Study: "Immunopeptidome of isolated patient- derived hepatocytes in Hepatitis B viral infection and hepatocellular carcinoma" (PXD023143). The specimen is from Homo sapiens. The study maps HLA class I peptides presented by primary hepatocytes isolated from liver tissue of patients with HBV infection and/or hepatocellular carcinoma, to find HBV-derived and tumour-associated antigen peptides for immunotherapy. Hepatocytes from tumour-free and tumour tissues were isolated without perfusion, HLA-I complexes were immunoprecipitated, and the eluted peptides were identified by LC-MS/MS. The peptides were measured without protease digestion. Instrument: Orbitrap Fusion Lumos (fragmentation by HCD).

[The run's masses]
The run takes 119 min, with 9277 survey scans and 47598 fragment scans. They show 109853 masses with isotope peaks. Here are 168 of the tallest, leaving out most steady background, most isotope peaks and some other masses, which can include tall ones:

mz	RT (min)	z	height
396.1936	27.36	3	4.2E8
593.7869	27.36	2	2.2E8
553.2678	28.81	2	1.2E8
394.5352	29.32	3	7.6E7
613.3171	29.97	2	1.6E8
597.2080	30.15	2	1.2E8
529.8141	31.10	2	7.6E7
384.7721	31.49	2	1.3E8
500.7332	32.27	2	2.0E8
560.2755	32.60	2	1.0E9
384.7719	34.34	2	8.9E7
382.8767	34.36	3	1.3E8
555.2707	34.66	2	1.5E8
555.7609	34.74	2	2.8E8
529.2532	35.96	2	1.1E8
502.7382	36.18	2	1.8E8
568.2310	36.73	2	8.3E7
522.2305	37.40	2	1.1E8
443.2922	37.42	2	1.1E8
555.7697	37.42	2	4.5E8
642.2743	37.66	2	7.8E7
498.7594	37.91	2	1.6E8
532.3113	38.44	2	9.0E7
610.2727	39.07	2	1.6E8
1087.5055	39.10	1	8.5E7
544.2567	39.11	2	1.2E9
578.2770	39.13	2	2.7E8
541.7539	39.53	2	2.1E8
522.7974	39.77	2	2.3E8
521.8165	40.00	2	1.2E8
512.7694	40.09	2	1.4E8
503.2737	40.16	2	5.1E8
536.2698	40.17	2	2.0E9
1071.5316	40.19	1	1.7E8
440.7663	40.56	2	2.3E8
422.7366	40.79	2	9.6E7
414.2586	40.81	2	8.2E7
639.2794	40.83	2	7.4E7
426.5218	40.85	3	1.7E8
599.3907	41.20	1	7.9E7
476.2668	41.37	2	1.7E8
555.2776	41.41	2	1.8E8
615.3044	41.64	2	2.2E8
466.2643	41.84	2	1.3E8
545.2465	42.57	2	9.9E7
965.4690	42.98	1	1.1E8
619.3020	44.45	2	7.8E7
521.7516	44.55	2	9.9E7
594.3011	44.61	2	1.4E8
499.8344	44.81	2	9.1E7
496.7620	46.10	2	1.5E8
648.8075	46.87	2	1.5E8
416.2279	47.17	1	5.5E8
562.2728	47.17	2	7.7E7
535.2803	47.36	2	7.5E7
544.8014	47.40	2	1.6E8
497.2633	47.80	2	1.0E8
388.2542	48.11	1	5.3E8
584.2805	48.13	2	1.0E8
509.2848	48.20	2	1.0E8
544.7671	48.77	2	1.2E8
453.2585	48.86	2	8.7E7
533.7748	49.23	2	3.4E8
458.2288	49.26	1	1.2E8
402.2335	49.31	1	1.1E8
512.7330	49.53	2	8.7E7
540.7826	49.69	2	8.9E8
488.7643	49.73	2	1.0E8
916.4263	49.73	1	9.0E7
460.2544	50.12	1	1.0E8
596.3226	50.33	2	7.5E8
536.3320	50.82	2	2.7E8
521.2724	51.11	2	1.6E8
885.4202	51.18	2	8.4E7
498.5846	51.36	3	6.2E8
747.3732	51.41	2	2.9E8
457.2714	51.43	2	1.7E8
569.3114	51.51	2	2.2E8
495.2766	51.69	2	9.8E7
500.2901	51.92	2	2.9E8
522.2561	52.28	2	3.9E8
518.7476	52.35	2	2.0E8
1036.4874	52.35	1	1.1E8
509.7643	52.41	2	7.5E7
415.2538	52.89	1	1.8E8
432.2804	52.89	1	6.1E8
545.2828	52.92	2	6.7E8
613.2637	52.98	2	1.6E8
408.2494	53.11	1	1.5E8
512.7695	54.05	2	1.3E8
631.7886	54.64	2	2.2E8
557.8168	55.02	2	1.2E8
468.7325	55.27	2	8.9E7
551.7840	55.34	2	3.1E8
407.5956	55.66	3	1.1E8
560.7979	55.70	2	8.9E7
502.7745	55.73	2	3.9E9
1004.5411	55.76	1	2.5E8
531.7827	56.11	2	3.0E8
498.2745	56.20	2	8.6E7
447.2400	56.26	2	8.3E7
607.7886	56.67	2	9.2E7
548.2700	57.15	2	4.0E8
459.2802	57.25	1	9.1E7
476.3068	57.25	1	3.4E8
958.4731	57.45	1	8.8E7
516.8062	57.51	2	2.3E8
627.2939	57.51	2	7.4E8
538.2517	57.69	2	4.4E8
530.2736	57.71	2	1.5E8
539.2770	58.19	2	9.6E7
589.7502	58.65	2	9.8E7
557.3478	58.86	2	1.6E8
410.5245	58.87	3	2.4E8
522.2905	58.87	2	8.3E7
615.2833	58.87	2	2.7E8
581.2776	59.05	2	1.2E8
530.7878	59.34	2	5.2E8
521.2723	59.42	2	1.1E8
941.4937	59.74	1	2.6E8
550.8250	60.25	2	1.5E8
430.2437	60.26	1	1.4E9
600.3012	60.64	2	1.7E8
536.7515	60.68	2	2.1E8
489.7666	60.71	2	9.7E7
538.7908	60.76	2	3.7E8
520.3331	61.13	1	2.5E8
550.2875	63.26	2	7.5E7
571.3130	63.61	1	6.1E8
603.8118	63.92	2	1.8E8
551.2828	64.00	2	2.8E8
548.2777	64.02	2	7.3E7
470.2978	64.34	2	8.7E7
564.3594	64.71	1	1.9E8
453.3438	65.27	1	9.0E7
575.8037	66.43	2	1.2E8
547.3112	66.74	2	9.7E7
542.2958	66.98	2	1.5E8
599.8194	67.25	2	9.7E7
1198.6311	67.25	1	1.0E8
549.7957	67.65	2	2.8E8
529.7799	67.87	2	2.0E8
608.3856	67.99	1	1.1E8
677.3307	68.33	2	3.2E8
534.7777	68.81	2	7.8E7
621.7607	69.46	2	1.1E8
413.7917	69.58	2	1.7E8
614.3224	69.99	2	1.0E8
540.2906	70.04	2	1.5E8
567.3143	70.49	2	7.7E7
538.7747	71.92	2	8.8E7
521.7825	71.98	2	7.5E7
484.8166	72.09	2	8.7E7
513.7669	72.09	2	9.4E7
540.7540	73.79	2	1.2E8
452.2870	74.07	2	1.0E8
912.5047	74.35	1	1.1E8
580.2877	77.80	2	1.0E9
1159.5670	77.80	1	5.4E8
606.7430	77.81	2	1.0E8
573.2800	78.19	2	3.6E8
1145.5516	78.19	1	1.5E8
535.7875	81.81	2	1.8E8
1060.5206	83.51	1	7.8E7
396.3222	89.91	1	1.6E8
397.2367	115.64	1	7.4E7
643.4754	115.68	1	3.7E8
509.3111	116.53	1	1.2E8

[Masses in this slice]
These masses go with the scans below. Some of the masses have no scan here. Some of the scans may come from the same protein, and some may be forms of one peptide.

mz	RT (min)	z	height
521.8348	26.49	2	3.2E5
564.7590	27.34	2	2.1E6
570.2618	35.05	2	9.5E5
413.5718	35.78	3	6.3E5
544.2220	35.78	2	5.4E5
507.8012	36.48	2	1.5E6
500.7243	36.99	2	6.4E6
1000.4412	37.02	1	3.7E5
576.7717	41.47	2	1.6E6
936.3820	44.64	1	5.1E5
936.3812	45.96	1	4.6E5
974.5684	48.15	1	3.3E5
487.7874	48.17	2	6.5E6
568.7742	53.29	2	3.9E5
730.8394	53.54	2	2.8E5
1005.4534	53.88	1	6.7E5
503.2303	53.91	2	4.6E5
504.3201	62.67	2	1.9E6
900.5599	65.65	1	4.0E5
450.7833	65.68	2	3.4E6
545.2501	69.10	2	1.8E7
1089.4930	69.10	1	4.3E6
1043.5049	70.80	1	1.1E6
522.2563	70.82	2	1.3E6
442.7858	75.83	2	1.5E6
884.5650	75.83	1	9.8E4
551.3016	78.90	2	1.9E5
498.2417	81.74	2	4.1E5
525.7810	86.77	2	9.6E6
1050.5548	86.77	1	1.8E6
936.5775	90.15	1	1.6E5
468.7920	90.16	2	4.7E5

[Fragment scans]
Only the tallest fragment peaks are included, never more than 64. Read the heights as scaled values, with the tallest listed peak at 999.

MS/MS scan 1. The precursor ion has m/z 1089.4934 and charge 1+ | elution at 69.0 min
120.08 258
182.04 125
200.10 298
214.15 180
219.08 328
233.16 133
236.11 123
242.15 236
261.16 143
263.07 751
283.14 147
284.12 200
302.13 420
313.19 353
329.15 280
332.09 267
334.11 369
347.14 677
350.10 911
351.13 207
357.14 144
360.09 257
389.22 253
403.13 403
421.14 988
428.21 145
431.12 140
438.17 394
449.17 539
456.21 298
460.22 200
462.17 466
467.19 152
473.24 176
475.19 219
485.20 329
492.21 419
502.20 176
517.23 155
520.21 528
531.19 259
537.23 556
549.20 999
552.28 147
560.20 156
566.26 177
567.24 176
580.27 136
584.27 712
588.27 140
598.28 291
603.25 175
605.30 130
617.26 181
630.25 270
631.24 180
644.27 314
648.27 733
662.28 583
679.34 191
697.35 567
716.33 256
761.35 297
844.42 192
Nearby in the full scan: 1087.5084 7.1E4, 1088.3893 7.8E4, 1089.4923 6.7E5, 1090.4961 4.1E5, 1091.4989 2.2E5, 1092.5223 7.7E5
Possible identities:
1. VSDM[+15.9949]AQLFY (confidence 99%)
Ions assigned: 329.15 [y2]; 302.13 [b3]; 449.17 [b4]; 520.21 [b5]; 648.27 [b6]; 761.35 [b7]; 552.28 [y4-H2O]; 456.21 [b5-CH4SO]; 502.20 [b5-H2O]; 584.27 [b6-CH4SO]; 630.25 [b6-H2O]; 631.24 [b6-NH3]; 697.35 [b7-CH4SO]; 844.42 [b8-CH4SO]; 492.21 [a5]; 120.08 [immonium F]

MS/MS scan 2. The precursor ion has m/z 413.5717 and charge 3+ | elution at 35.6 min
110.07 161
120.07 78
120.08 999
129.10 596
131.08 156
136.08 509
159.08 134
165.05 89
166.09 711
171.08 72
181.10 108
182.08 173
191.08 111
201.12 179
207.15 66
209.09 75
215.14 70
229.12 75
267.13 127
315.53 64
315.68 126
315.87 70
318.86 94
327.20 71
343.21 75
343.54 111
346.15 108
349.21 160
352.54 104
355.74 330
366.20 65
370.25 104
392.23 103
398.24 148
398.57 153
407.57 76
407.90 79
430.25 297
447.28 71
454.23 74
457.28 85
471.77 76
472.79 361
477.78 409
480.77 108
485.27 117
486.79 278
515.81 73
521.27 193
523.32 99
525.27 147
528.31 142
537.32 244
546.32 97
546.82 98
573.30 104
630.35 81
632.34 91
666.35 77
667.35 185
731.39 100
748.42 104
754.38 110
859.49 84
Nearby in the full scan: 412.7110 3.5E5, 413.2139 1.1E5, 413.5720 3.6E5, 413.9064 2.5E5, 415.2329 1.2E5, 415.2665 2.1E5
Possible identities:
1. [-17.0265]-QPHRKTKITF (confidence 99%)
Ions assigned: 166.09 [y1]; 267.13 [y2]; 447.28 [y7++]; 515.81 [y8++]; 209.09 [b2]; 346.15 [b3]; 630.35 [b5]; 315.68 [b5++]; 731.39 [b6]; 366.20 [b6++]; 859.49 [b7]; 430.25 [b7++]; 486.79 [b8++]; 537.32 [b9++]; 191.08 [b2-H2O]; 477.78 [b8-H2O++]; 528.31 [b9-H2O++]; 181.10 [a2]; 407.57 [precursor-H2O+++]; 407.90 [precursor-NH3+++]; 215.14 [int IT]; 110.07 [immonium H]; 120.08 [immonium F]

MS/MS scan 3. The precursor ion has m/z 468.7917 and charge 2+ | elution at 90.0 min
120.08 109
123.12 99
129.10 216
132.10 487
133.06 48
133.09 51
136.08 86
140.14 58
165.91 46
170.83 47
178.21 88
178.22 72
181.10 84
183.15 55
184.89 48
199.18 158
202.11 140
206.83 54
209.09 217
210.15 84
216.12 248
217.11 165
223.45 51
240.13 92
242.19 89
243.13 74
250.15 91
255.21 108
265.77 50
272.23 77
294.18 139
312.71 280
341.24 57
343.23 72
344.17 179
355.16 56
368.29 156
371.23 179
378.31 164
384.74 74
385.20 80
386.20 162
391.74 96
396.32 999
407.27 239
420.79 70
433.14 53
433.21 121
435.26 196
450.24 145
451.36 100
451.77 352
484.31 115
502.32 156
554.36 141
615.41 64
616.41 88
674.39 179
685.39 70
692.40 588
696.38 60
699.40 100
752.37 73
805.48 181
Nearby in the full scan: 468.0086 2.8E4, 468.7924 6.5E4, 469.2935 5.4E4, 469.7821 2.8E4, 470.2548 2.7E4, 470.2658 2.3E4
Possible identities:
1. [-17.0265]-QPIIKEIL (confidence 90%)
Ions assigned: 132.10 [y1]; 502.32 [y4]; 615.41 [y5]; 209.09 [b2]; 435.26 [b4]; 692.40 [b6]; 805.48 [b7]; 484.31 [y4-H2O]; 674.39 [b6-H2O]; 181.10 [a2]; 294.18 [a3]; 407.27 [a4]; 371.23 [int IKE]

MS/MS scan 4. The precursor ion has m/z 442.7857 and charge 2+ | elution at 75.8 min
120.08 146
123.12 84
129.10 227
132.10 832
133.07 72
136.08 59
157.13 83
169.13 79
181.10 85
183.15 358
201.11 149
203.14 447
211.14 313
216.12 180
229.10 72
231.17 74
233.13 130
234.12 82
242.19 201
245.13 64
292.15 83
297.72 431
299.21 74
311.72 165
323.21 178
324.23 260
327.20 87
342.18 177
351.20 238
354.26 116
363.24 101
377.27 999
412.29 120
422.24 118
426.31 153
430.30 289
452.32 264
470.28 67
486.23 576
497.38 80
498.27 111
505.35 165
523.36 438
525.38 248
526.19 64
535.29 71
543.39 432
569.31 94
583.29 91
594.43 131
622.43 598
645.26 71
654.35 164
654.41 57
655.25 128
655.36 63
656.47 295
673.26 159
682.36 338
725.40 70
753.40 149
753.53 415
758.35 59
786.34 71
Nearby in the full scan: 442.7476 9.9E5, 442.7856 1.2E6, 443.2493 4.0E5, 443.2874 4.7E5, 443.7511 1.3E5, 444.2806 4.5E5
Possible identities:
1. MPLLKAVL (confidence 90%)
2. MPILKAVL (confidence 10%)
Ions assigned (first sequence): 132.10 [y1]; 231.17 [y2]; 430.30 [y4]; 543.39 [y5]; 656.47 [y6]; 753.53 [y7]; 377.27 [y7++]; 229.10 [b2]; 342.18 [b3]; 412.29 [y4-H2O]; 201.11 [a2]; 299.21 [int KAV]; 324.23 [int PLL]; 426.31 [int LLKA]; 452.32 [int PLLK]; 523.36 [int PLLKA]; 622.43 [int PLLKAV]

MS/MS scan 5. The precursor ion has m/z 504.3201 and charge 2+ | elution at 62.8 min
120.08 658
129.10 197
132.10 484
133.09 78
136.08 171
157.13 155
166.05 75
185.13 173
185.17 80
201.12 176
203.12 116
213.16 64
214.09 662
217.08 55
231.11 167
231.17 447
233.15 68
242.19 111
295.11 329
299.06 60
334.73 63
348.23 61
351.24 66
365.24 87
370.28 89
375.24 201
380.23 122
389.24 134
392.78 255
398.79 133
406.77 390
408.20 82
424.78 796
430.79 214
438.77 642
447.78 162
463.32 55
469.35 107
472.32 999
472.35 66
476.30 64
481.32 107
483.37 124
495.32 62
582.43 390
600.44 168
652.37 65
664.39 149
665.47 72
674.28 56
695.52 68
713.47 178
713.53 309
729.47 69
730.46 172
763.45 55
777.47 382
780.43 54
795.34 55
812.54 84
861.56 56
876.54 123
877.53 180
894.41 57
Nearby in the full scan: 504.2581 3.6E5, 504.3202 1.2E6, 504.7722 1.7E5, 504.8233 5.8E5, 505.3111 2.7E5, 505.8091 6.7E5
Possible identities:
1. FM[+15.9949]LKKIVL (confidence 99%)
Ions assigned: 132.10 [y1]; 231.17 [y2]; 472.35 [y4]; 600.44 [y5]; 713.53 [y6]; 430.79 [y7++]; 295.11 [b2]; 408.20 [b3]; 664.39 [b5]; 777.47 [b6]; 389.24 [b6++]; 876.54 [b7]; 438.77 [b7++]; 213.16 [y2-H2O]; 398.79 [y7-CH4SO++]; 231.11 [b2-CH4SO]; 713.47 [b6-CH4SO]; 380.23 [b6-H2O++]; 812.54 [b7-CH4SO]; 472.32 [precursor-CH4SO++]; 495.32 [precursor-H2O++]; 370.28 [int LKK]; 469.35 [int KKIV]; 483.37 [int LKKI]; 120.08 [immonium F]

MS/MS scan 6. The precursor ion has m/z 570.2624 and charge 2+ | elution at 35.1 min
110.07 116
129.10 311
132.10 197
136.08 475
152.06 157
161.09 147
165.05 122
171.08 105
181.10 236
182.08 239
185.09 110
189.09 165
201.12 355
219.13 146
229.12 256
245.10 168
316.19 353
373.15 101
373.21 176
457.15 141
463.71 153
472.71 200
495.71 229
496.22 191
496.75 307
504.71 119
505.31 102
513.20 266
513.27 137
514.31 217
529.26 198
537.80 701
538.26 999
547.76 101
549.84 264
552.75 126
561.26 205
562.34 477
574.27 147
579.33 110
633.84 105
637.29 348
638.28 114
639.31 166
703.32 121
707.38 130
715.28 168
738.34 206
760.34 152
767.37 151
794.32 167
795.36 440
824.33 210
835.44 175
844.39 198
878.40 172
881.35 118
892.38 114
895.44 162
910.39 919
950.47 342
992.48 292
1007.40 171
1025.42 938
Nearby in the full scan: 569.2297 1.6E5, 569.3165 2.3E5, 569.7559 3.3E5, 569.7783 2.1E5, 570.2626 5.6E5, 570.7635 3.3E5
Possible identities:
1. M[+15.9949]PQQHEGPSL (confidence 99%)
Ions assigned: 132.10 [y1]; 219.13 [y2]; 316.19 [y3]; 373.21 [y4]; 639.31 [y6]; 767.37 [y7]; 895.44 [y8]; 992.48 [y9]; 496.75 [y9++]; 245.10 [b2]; 373.15 [b3]; 824.33 [b7]; 504.71 [b9++]; 201.12 [y2-H2O]; 878.40 [y8-NH3]; 181.10 [b2-CH4SO]; 574.27 [b5-CH4SO]; 703.32 [b6-CH4SO]; 760.34 [b7-CH4SO]; 495.71 [b9-H2O++]; 538.26 [precursor-CH4SO++]; 561.26 [precursor-H2O++]; 110.07 [immonium H]
Likely interfering peptide: TSDQQRQLY (2+, m/z 569.78): 182.08 [y1]; 189.09 [b2]; 579.33 [y4]; 707.38 [y5]; 835.44 [y6]; 844.39 [b7]; 950.47 [y7]

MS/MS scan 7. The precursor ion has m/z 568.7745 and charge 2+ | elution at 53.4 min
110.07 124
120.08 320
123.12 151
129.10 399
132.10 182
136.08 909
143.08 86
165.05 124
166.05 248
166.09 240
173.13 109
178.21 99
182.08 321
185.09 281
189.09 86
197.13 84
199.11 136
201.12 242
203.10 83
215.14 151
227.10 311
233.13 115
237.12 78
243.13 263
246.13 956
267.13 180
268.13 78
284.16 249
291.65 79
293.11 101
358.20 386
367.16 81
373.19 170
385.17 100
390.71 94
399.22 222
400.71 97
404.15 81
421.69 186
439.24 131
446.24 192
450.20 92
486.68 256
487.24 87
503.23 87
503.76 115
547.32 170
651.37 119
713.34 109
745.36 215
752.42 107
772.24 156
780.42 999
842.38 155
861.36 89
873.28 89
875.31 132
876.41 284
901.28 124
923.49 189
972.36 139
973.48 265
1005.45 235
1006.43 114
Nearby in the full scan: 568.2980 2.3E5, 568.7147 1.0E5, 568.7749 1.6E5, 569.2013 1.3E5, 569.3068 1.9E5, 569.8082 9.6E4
Possible identities:
1. YPVRNDMEL (confidence 90%)
Ions assigned: 132.10 [y1]; 973.48 [y8]; 487.24 [y8++]; 745.36 [b6]; 373.19 [b6++]; 876.41 [b7]; 1005.45 [b8]; 503.23 [b8++]; 243.13 [y2-H2O]; 233.13 [a2]; 713.34 [int PVRNDM]; 136.08 [immonium Y]

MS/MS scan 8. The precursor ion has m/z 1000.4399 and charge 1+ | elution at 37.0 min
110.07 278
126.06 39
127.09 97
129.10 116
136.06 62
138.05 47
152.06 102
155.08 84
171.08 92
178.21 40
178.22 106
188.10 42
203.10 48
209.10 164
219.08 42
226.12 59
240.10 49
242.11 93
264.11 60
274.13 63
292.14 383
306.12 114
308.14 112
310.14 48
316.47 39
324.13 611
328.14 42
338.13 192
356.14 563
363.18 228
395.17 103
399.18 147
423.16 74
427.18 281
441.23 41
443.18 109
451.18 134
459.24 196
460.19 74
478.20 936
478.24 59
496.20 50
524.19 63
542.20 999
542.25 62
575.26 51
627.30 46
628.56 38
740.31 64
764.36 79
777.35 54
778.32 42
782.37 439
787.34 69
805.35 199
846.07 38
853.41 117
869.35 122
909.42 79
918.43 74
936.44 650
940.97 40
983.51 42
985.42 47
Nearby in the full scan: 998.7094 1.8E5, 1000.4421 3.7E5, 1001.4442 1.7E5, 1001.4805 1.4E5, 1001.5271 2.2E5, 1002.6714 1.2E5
Possible identities:
1. M[+15.9949]AHADPTEL (confidence 99%)
Ions assigned: 459.24 [y4]; 782.37 [y7]; 853.41 [y8]; 219.08 [b2]; 356.14 [b3]; 427.18 [b4]; 542.20 [b5]; 740.31 [b7]; 869.35 [b8]; 441.23 [y4-H2O]; 627.30 [y6-H2O]; 764.36 [y7-H2O]; 155.08 [b2-CH4SO]; 292.14 [b3-CH4SO]; 363.18 [b4-CH4SO]; 478.20 [b5-CH4SO]; 524.19 [b5-H2O]; 575.26 [b6-CH4SO]; 805.35 [b8-CH4SO]; 328.14 [a3]; 399.18 [a4]; 936.44 [precursor-CH4SO]; 324.13 [int HAD]; 395.17 [int AHAD]; 443.18 [int DPTE]; 110.07 [immonium H]

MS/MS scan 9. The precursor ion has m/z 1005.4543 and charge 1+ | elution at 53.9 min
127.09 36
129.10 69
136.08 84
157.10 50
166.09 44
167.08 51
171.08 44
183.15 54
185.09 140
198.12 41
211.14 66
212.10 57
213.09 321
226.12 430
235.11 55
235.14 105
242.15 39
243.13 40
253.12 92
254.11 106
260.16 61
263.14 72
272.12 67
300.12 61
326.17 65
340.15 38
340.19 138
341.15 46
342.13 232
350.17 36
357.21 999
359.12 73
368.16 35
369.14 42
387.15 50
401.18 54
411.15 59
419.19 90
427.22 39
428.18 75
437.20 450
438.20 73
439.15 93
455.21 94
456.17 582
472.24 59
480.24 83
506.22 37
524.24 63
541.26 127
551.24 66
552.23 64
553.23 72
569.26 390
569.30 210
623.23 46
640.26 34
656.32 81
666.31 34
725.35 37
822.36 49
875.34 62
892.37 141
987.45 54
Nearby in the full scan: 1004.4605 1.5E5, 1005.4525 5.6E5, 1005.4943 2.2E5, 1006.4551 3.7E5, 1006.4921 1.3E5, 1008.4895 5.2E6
Possible identities:
1. IPDENPSSF (confidence 99%)
Ions assigned: 166.09 [y1]; 253.12 [y2]; 340.15 [y3]; 437.20 [y4]; 551.24 [y5]; 892.37 [y8]; 211.14 [b2]; 326.17 [b3]; 455.21 [b4]; 569.26 [b5]; 666.31 [b6]; 235.11 [y2-H2O]; 419.19 [y4-H2O]; 875.34 [y8-NH3]; 552.23 [b5-NH3]; 822.36 [b8-H2O]; 183.15 [a2]; 427.22 [a4]; 541.26 [a5]; 987.45 [precursor-H2O]; 254.11 [int PSS-H2O]; 272.12 [int PSS]; 341.15 [int ENP]; 342.13 [int PDE]; 359.12 [int DEN]; 428.18 [int ENPS]; 456.17 [int PDEN]; 553.23 [int PDENP]; 640.26 [int PDENPS]
Likely interfering peptide: YVSSPDPQL (1+, m/z 1005.49): 260.16 [y2]; 263.14 [b2]; 350.17 [b3]; 357.21 [y3]; 472.24 [y4]; 569.30 [y5]; 656.32 [y6]

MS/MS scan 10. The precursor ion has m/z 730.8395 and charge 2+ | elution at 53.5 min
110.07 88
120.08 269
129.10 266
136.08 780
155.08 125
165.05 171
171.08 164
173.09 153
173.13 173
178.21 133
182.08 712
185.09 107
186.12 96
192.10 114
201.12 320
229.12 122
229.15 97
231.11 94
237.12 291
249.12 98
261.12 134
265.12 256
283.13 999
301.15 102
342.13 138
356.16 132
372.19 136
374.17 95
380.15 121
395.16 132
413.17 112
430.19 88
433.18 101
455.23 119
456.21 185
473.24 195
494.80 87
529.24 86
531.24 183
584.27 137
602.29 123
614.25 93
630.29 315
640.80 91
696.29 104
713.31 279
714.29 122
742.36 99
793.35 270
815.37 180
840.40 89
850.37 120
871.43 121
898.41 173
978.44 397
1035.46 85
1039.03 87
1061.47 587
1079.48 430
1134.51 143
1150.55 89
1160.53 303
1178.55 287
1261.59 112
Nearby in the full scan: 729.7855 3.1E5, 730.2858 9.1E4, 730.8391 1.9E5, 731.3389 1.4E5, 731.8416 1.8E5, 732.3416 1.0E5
Possible identities:
1. YTDLHYGQTVTY (confidence 99%)
Ions assigned: 182.08 [y1]; 283.13 [y2]; 265.12 [b2]; 380.15 [b3]; 630.29 [b5]; 793.35 [b6]; 850.37 [b7]; 978.44 [b8]; 1079.48 [b9]; 1178.55 [b10]; 640.80 [y11-NH3++]; 1061.47 [b9-H2O]; 531.24 [b9-H2O++]; 1160.53 [b10-H2O]; 1261.59 [b11-H2O]; 237.12 [a2]; 602.29 [a5]; 1150.55 [a10]; 173.13 [int TV-CO]; 201.12 [int TV]; 229.12 [int DL]; 110.07 [immonium H]; 136.08 [immonium Y]

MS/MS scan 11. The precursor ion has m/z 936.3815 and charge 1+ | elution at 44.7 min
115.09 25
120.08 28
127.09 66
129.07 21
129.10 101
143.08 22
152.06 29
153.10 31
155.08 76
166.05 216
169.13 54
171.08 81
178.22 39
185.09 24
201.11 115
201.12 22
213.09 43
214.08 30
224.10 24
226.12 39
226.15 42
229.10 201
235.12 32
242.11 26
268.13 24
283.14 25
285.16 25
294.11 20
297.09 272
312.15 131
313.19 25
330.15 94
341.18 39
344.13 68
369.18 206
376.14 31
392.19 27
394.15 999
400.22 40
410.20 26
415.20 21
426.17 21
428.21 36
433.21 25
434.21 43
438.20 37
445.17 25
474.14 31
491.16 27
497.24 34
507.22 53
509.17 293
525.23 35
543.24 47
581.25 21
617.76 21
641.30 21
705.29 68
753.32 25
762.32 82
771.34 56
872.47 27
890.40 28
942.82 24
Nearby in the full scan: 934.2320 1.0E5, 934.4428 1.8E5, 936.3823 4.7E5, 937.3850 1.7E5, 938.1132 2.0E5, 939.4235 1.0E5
Possible identities:
1. SSGPVDPMM[+15.9949] (confidence 99%)
Ions assigned: 166.05 [y1]; 297.09 [y2]; 394.15 [y3]; 509.17 [y4]; 705.29 [y6]; 762.32 [y7]; 428.21 [b5]; 543.24 [b6]; 771.34 [b8]; 330.15 [y3-CH4SO]; 376.14 [y3-H2O]; 445.17 [y4-CH4SO]; 491.16 [y4-H2O]; 641.30 [y6-CH4SO]; 410.20 [b5-H2O]; 525.23 [b6-H2O]; 753.32 [b8-H2O]; 400.22 [a5]; 127.09 [int GP-CO]; 155.08 [int GP]; 185.09 [int DP-CO]; 201.11 [int PM-CO]; 213.09 [int DP]; 224.10 [int SGP-H2O]; 229.10 [int PM]; 242.11 [int SGP]; 312.15 [int PVD]; 341.18 [int SGPV]; 344.13 [int DPM]; 369.18 [int GPVD]

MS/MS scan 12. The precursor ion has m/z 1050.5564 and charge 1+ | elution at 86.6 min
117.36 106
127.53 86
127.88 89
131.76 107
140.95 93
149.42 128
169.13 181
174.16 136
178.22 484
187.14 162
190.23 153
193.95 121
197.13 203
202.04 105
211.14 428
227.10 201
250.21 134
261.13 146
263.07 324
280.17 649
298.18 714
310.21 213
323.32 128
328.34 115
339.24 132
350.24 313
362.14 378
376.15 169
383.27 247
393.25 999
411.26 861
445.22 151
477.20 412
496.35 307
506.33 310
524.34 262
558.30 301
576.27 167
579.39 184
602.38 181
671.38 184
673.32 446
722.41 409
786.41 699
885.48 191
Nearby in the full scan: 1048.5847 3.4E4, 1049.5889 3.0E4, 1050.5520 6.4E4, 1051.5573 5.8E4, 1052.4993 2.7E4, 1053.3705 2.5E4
Possible identities:
1. IPVTIM[+15.9949]DVF (confidence 99%)
Ions assigned: 211.14 [b2]; 310.21 [b3]; 411.26 [b4]; 524.34 [b5]; 671.38 [b6]; 786.41 [b7]; 885.48 [b8]; 393.25 [b4-H2O]; 506.33 [b5-H2O]; 722.41 [b7-CH4SO]; 383.27 [a4]; 496.35 [a5]; 280.17 [int PVT-H2O]; 298.18 [int PVT]; 362.14 [int M[+15.9949]DV]; 376.15 [int IM[+15.9949]D]; 477.20 [int TIM[+15.9949]D]; 558.30 [int PVTIM[+15.9949]]; 673.32 [int PVTIM[+15.9949]D]

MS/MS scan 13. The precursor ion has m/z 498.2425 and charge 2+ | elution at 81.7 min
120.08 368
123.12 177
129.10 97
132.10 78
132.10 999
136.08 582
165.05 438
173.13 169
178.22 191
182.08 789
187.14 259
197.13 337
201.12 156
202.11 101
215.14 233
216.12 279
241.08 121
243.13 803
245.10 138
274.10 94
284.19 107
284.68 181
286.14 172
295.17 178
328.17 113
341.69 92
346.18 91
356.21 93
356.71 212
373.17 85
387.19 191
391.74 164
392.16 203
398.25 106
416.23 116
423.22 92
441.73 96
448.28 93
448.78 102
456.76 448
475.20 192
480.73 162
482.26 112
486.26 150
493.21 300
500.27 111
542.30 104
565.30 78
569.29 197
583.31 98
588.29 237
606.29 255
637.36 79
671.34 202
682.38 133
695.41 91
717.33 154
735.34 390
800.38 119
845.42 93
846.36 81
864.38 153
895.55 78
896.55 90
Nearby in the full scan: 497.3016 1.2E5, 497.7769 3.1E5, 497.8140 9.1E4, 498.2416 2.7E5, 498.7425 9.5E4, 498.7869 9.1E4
Possible identities:
1. M[+15.9949]PFTLEEL (confidence 95%)
Ions assigned: 132.10 [y1]; 245.10 [b2]; 392.16 [b3]; 493.21 [b4]; 606.29 [b5]; 735.34 [b6]; 864.38 [b7]; 243.13 [y2-H2O]; 328.17 [b3-CH4SO]; 475.20 [b4-H2O]; 542.30 [b5-CH4SO]; 588.29 [b5-H2O]; 671.34 [b6-CH4SO]; 717.33 [b6-H2O]; 800.38 [b7-CH4SO]; 846.36 [b7-H2O]; 346.18 [int PFT]; 120.08 [immonium F]

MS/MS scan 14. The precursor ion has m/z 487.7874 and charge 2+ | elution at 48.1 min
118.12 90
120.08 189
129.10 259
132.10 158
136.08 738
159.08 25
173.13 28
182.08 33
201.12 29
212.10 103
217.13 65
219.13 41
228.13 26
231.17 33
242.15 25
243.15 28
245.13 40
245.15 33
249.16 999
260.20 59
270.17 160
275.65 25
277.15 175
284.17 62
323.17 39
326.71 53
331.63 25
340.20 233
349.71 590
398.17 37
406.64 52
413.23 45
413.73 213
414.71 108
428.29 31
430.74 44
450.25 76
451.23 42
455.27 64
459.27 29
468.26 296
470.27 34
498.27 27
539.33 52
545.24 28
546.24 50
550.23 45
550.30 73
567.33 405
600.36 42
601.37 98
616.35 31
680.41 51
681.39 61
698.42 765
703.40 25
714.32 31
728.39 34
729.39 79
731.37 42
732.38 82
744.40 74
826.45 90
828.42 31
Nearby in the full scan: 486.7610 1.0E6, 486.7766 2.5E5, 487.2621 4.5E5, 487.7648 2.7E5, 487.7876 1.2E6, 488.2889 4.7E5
Possible identities:
1. YLPNKQVL (confidence 98%)
Ions assigned: 132.10 [y1]; 231.17 [y2]; 601.37 [y5]; 698.42 [y6]; 349.71 [y6++]; 277.15 [b2]; 616.35 [b5]; 744.40 [b6]; 681.39 [y6-NH3]; 826.45 [b7-NH3]; 413.73 [b7-NH3++]; 249.16 [a2]; 212.10 [int PN]; 228.13 [int QV]; 243.15 [int NK]; 340.20 [int PNK]; 468.26 [int PNKQ]; 470.27 [int NKQV]; 567.33 [int PNKQV]; 136.08 [immonium Y]

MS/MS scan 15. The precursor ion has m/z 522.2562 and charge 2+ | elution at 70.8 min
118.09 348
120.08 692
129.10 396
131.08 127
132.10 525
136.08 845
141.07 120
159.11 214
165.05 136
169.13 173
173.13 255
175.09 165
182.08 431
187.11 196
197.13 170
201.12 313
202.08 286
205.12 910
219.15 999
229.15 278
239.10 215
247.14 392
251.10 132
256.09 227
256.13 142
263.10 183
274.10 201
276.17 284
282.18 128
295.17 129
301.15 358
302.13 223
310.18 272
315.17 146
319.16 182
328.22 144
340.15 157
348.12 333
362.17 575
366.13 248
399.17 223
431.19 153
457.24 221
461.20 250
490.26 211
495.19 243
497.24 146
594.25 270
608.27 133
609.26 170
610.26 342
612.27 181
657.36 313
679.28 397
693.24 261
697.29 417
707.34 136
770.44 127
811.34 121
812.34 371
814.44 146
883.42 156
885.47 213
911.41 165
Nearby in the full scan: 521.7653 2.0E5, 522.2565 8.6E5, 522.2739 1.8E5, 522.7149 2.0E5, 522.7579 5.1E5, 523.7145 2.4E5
Possible identities:
1. VFDYSINSV (confidence 99%)
Ions assigned: 118.09 [y1]; 205.12 [y2]; 319.16 [y3]; 247.14 [b2]; 362.17 [b3]; 612.27 [b5]; 187.11 [y2-H2O]; 301.15 [y3-H2O]; 302.13 [y3-NH3]; 594.25 [b5-H2O]; 707.34 [b6-H2O]; 219.15 [a2]; 315.17 [int SIN]; 348.12 [int DYS-H2O]; 366.13 [int DYS]; 120.08 [immonium F]; 136.08 [immonium Y]
Likely interfering peptide: GTDLSIFKY (2+, m/z 522.27): 182.08 [y1]; 274.10 [b3]; 310.18 [y2]; 457.24 [y3]; 657.36 [y5]; 770.44 [y6]; 885.47 [y7]

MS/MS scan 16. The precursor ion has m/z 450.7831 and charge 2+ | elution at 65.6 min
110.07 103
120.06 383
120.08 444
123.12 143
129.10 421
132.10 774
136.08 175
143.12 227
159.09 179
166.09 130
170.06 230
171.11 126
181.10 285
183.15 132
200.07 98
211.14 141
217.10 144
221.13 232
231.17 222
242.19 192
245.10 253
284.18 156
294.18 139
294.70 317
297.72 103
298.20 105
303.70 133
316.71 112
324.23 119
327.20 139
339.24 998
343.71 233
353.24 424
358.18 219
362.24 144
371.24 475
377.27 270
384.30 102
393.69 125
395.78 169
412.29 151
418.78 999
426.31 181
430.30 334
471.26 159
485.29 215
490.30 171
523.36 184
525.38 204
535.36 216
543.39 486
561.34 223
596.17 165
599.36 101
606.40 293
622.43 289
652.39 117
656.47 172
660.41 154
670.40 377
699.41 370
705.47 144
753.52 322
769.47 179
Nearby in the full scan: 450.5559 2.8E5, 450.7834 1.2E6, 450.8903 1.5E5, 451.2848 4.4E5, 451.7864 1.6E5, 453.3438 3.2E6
Compared with scan 4, the neutral mass is about 15.99 Da heavier. Recurring here: that scan's y1, y2, y4, y5, y6, y7 and y7++. Shifted by that mass: scan 4's b2 to 245.10, b3 to 358.18.
Possible identities:
1. M[+15.9949]PLLKAVL (confidence 90%)
2. M[+15.9949]PILKAVL (confidence 10%)
Ions assigned (first sequence): 132.10 [y1]; 231.17 [y2]; 430.30 [y4]; 543.39 [y5]; 656.47 [y6]; 753.52 [y7]; 377.27 [y7++]; 245.10 [b2]; 358.18 [b3]; 471.26 [b4]; 599.36 [b5]; 670.40 [b6]; 769.47 [b7]; 412.29 [y4-H2O]; 181.10 [b2-CH4SO]; 294.18 [b3-CH4SO]; 535.36 [b5-CH4SO]; 606.40 [b6-CH4SO]; 652.39 [b6-H2O]; 705.47 [b7-CH4SO]; 217.10 [a2]; 418.78 [precursor-CH4SO++]; 324.23 [int PLL]; 426.31 [int LLKA]; 523.36 [int PLLKA]; 622.43 [int PLLKAV]

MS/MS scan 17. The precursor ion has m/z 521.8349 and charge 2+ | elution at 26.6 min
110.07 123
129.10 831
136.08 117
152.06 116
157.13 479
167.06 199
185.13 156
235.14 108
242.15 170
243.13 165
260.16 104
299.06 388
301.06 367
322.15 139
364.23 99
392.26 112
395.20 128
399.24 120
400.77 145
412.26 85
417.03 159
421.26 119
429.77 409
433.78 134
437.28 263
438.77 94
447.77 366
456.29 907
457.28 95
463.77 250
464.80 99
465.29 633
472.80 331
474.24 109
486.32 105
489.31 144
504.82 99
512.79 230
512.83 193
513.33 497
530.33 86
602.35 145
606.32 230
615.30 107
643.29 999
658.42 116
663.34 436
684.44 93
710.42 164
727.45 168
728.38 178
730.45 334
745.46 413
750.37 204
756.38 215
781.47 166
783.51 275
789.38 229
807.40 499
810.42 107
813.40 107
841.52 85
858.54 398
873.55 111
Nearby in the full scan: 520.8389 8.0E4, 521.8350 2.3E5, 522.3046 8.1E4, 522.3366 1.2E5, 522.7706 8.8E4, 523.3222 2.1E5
Possible identities:
1. ALKKKDVQL (confidence 99%)
Ions assigned: 260.16 [y2]; 602.35 [y5]; 730.45 [y6]; 858.54 [y7]; 429.77 [y7++]; 486.32 [y8++]; 185.13 [b2]; 684.44 [b6]; 783.51 [b7]; 392.26 [b7++]; 456.29 [b8++]; 242.15 [y2-H2O]; 243.13 [y2-NH3]; 841.52 [y7-NH3]; 421.26 [y7-NH3++]; 447.77 [b8-NH3++]; 157.13 [a2]; 512.83 [precursor-H2O++]

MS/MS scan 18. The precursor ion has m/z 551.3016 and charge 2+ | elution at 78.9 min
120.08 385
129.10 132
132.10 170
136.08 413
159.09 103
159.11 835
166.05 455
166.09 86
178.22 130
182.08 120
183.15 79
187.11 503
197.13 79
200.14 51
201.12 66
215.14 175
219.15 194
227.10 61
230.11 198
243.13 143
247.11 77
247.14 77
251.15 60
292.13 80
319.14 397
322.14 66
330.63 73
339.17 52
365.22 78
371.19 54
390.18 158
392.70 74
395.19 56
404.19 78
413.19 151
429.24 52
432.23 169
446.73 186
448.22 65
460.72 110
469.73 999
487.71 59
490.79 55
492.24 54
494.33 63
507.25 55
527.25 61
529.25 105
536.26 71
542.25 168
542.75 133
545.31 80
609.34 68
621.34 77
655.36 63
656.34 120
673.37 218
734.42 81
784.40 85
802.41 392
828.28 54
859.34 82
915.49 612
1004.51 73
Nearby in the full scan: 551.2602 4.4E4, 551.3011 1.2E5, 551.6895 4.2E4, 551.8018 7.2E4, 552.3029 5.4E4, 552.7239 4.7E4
Possible identities:
1. SVIEQILHY (confidence 99%)
Ions assigned: 182.08 [y1]; 319.14 [y2]; 432.23 [y3]; 545.31 [y4]; 673.37 [y5]; 802.41 [y6]; 915.49 [y7]; 187.11 [b2]; 429.24 [b4]; 656.34 [y5-NH3]; 784.40 [y6-H2O]; 159.11 [a2]; 371.19 [int IEQ]; 136.08 [immonium Y]

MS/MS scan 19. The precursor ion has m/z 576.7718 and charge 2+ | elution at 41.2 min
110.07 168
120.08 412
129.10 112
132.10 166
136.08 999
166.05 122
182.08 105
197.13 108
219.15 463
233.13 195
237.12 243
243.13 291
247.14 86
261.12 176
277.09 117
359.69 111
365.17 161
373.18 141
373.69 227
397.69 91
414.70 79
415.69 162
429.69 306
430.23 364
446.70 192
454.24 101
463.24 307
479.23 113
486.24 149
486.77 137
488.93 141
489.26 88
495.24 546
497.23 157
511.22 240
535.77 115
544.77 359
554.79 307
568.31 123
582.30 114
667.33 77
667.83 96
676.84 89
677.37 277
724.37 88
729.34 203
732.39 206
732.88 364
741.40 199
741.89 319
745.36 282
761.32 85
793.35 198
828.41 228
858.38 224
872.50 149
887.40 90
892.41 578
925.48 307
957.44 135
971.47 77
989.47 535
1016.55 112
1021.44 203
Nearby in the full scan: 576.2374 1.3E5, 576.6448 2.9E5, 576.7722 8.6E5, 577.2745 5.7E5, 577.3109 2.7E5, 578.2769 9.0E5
Compared with scan 7, the neutral mass is about 15.99 Da heavier. The peaks in common include scan 7's b6, b6++ and y1. Shifted by that mass, divided by the ion's charge: that scan's b8 to 1021.44, b8++ to 511.22, y8 to 989.47, y8++ to 495.24.
Possible identities:
1. YPVRNDM[+15.9949]EL (confidence 99%)
Ions assigned: 132.10 [y1]; 793.35 [y6]; 989.47 [y8]; 495.24 [y8++]; 261.12 [b2]; 745.36 [b6]; 373.18 [b6++]; 446.70 [b7++]; 1021.44 [b8]; 511.22 [b8++]; 243.13 [y2-H2O]; 925.48 [y8-CH4SO]; 971.47 [y8-H2O]; 463.24 [y8-CH4SO++]; 486.24 [y8-H2O++]; 957.44 [b8-CH4SO]; 233.13 [a2]; 544.77 [precursor-CH4SO++]; 582.30 [int PVRND]; 729.34 [int PVRNDM[+15.9949]]; 136.08 [immonium Y]

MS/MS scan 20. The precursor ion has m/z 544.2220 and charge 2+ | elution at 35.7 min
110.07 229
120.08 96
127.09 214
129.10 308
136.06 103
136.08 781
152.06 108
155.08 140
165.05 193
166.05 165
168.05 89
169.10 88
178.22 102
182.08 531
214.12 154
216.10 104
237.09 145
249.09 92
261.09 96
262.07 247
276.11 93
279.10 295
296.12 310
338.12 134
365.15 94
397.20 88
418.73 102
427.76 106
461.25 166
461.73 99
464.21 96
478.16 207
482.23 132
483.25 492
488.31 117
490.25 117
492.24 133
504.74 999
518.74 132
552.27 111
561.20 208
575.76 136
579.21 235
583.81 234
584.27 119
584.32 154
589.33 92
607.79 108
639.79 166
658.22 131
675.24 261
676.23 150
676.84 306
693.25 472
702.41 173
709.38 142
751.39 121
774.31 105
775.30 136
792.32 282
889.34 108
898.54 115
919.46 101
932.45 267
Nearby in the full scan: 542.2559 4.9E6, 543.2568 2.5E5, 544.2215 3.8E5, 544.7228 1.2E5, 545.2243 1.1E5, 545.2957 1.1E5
Possible identities:
1. M[+15.9949]TDNTNVNY (confidence 99%)
Ions assigned: 182.08 [y1]; 296.12 [y2]; 249.09 [b2]; 478.16 [b4]; 579.21 [b5]; 693.25 [b6]; 792.32 [b7]; 279.10 [y2-NH3]; 561.20 [b5-H2O]; 675.24 [b6-H2O]; 676.23 [b6-NH3]; 774.31 [b7-H2O]; 775.30 [b7-NH3]; 889.34 [b8-NH3]; 136.08 [immonium Y]

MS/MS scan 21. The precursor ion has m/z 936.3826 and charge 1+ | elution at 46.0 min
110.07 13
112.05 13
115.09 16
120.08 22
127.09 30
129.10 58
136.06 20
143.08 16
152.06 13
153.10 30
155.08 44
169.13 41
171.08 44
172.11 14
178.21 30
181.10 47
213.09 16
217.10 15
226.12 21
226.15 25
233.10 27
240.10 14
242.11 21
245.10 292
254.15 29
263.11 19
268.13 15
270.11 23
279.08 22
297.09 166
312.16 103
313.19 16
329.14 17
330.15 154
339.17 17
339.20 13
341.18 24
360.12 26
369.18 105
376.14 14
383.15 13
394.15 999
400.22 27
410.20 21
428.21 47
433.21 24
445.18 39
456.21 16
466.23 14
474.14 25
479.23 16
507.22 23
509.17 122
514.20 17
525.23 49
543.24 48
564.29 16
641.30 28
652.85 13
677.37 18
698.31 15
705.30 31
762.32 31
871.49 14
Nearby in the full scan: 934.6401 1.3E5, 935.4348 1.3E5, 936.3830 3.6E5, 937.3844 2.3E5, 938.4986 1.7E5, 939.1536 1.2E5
The same precursor as scan 11. The peaks in common include that scan's b5, b6, y2, y3, y4, y6 and y7.
Possible identities:
1. SSGPVDPMM[+15.9949] (confidence 60%)
2. SSGPVDPM[+15.9949]M (confidence 40%)
Ions assigned (first sequence): 297.09 [y2]; 394.15 [y3]; 509.17 [y4]; 705.30 [y6]; 762.32 [y7]; 329.14 [b4]; 428.21 [b5]; 543.24 [b6]; 233.10 [y2-CH4SO]; 279.08 [y2-H2O]; 330.15 [y3-CH4SO]; 376.14 [y3-H2O]; 445.18 [y4-CH4SO]; 641.30 [y6-CH4SO]; 698.31 [y7-CH4SO]; 410.20 [b5-H2O]; 525.23 [b6-H2O]; 400.22 [a5]; 127.09 [int GP-CO]; 155.08 [int GP]; 213.09 [int DP]; 242.11 [int SGP]; 254.15 [int GPV]; 312.16 [int PVD]; 341.18 [int SGPV]; 369.18 [int GPVD]

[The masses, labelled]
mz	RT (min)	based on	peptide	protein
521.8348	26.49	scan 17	ALKKKDVQL	NOL11
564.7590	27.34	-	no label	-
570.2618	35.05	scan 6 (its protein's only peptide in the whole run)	M[+15.9949]PQQHEGPSL	RBSN (rests on one peptide)
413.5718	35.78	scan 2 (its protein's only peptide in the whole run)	[-17.0265]-QPHRKTKITF	NBPF1 (or a close relative) (rests on one peptide)
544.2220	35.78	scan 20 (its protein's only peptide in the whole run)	M[+15.9949]TDNTNVNY	BCO2 (rests on one peptide)
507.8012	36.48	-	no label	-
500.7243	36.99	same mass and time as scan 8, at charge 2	M[+15.9949]AHADPTEL	TUBGCP2
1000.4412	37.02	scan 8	M[+15.9949]AHADPTEL	TUBGCP2
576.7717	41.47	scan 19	YPVRNDM[+15.9949]EL	CYP27A1
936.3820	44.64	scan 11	SSGPVDPMM[+15.9949]	SPG21
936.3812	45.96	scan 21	SSGPVDPMM[+15.9949] (site uncertain)	SPG21
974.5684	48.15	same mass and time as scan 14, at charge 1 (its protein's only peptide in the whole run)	YLPNKQVL	GCH1 (rests on one peptide)
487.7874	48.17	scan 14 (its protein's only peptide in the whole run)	YLPNKQVL	GCH1 (rests on one peptide)
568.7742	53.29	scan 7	YPVRNDMEL	CYP27A1
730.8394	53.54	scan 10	YTDLHYGQTVTY	SVEP1
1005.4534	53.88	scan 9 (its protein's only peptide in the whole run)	IPDENPSSF	RNF125 (rests on one peptide)
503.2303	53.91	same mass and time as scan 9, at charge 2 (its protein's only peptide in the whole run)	IPDENPSSF	RNF125 (rests on one peptide)
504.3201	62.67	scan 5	FM[+15.9949]LKKIVL	SPG21
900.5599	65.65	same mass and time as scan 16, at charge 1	M[+15.9949]PLLKAVL	CYP27A1 (or a close relative)
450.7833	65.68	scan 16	M[+15.9949]PLLKAVL	CYP27A1 (or a close relative)
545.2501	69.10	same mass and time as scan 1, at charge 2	VSDM[+15.9949]AQLFY	CYP27A1
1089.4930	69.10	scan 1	VSDM[+15.9949]AQLFY	CYP27A1
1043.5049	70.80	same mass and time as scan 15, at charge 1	VFDYSINSV	NOL11
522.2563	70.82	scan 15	VFDYSINSV	NOL11
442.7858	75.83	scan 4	MPLLKAVL	CYP27A1 (or a close relative)
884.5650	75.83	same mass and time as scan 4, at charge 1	MPLLKAVL	CYP27A1 (or a close relative)
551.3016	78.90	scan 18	SVIEQILHY	UBE3C
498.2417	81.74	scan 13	M[+15.9949]PFTLEEL	UBE3C
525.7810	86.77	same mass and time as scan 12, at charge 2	IPVTIM[+15.9949]DVF	SPG21
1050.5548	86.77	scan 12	IPVTIM[+15.9949]DVF	SPG21
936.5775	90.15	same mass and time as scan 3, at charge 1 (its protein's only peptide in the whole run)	[-17.0265]-QPIIKEIL	CARNMT1 (rests on one peptide)
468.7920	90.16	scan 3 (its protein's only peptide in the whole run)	[-17.0265]-QPIIKEIL	CARNMT1 (rests on one peptide)

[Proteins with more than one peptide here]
- Scans 1, 4, 7, 16 and 19: 3 peptides of Sterol 26-hydroxylase, mitochondrial (CYP27A1, Q02318). These scans cover residues 124-132, 202-210 and 383-390 of its 531 residues. 1 of the peptides could also come from a close relative.
- Scans 5, 11, 12 and 21: 3 peptides of Maspardin (SPG21, Q9NZD8). These scans cover residues 158-165, 169-177 and 217-225 of its 308 residues.
- Scans 13 and 18: 2 peptides of Ubiquitin-protein ligase E3C (UBE3C, Q15386). These scans cover residues 193-201 and 535-542 of its 1083 residues.
- Scans 15 and 17: 2 peptides of Nucleolar protein 11 (NOL11, Q9H8H0). These scans cover residues 477-485 and 526-534 of its 719 residues.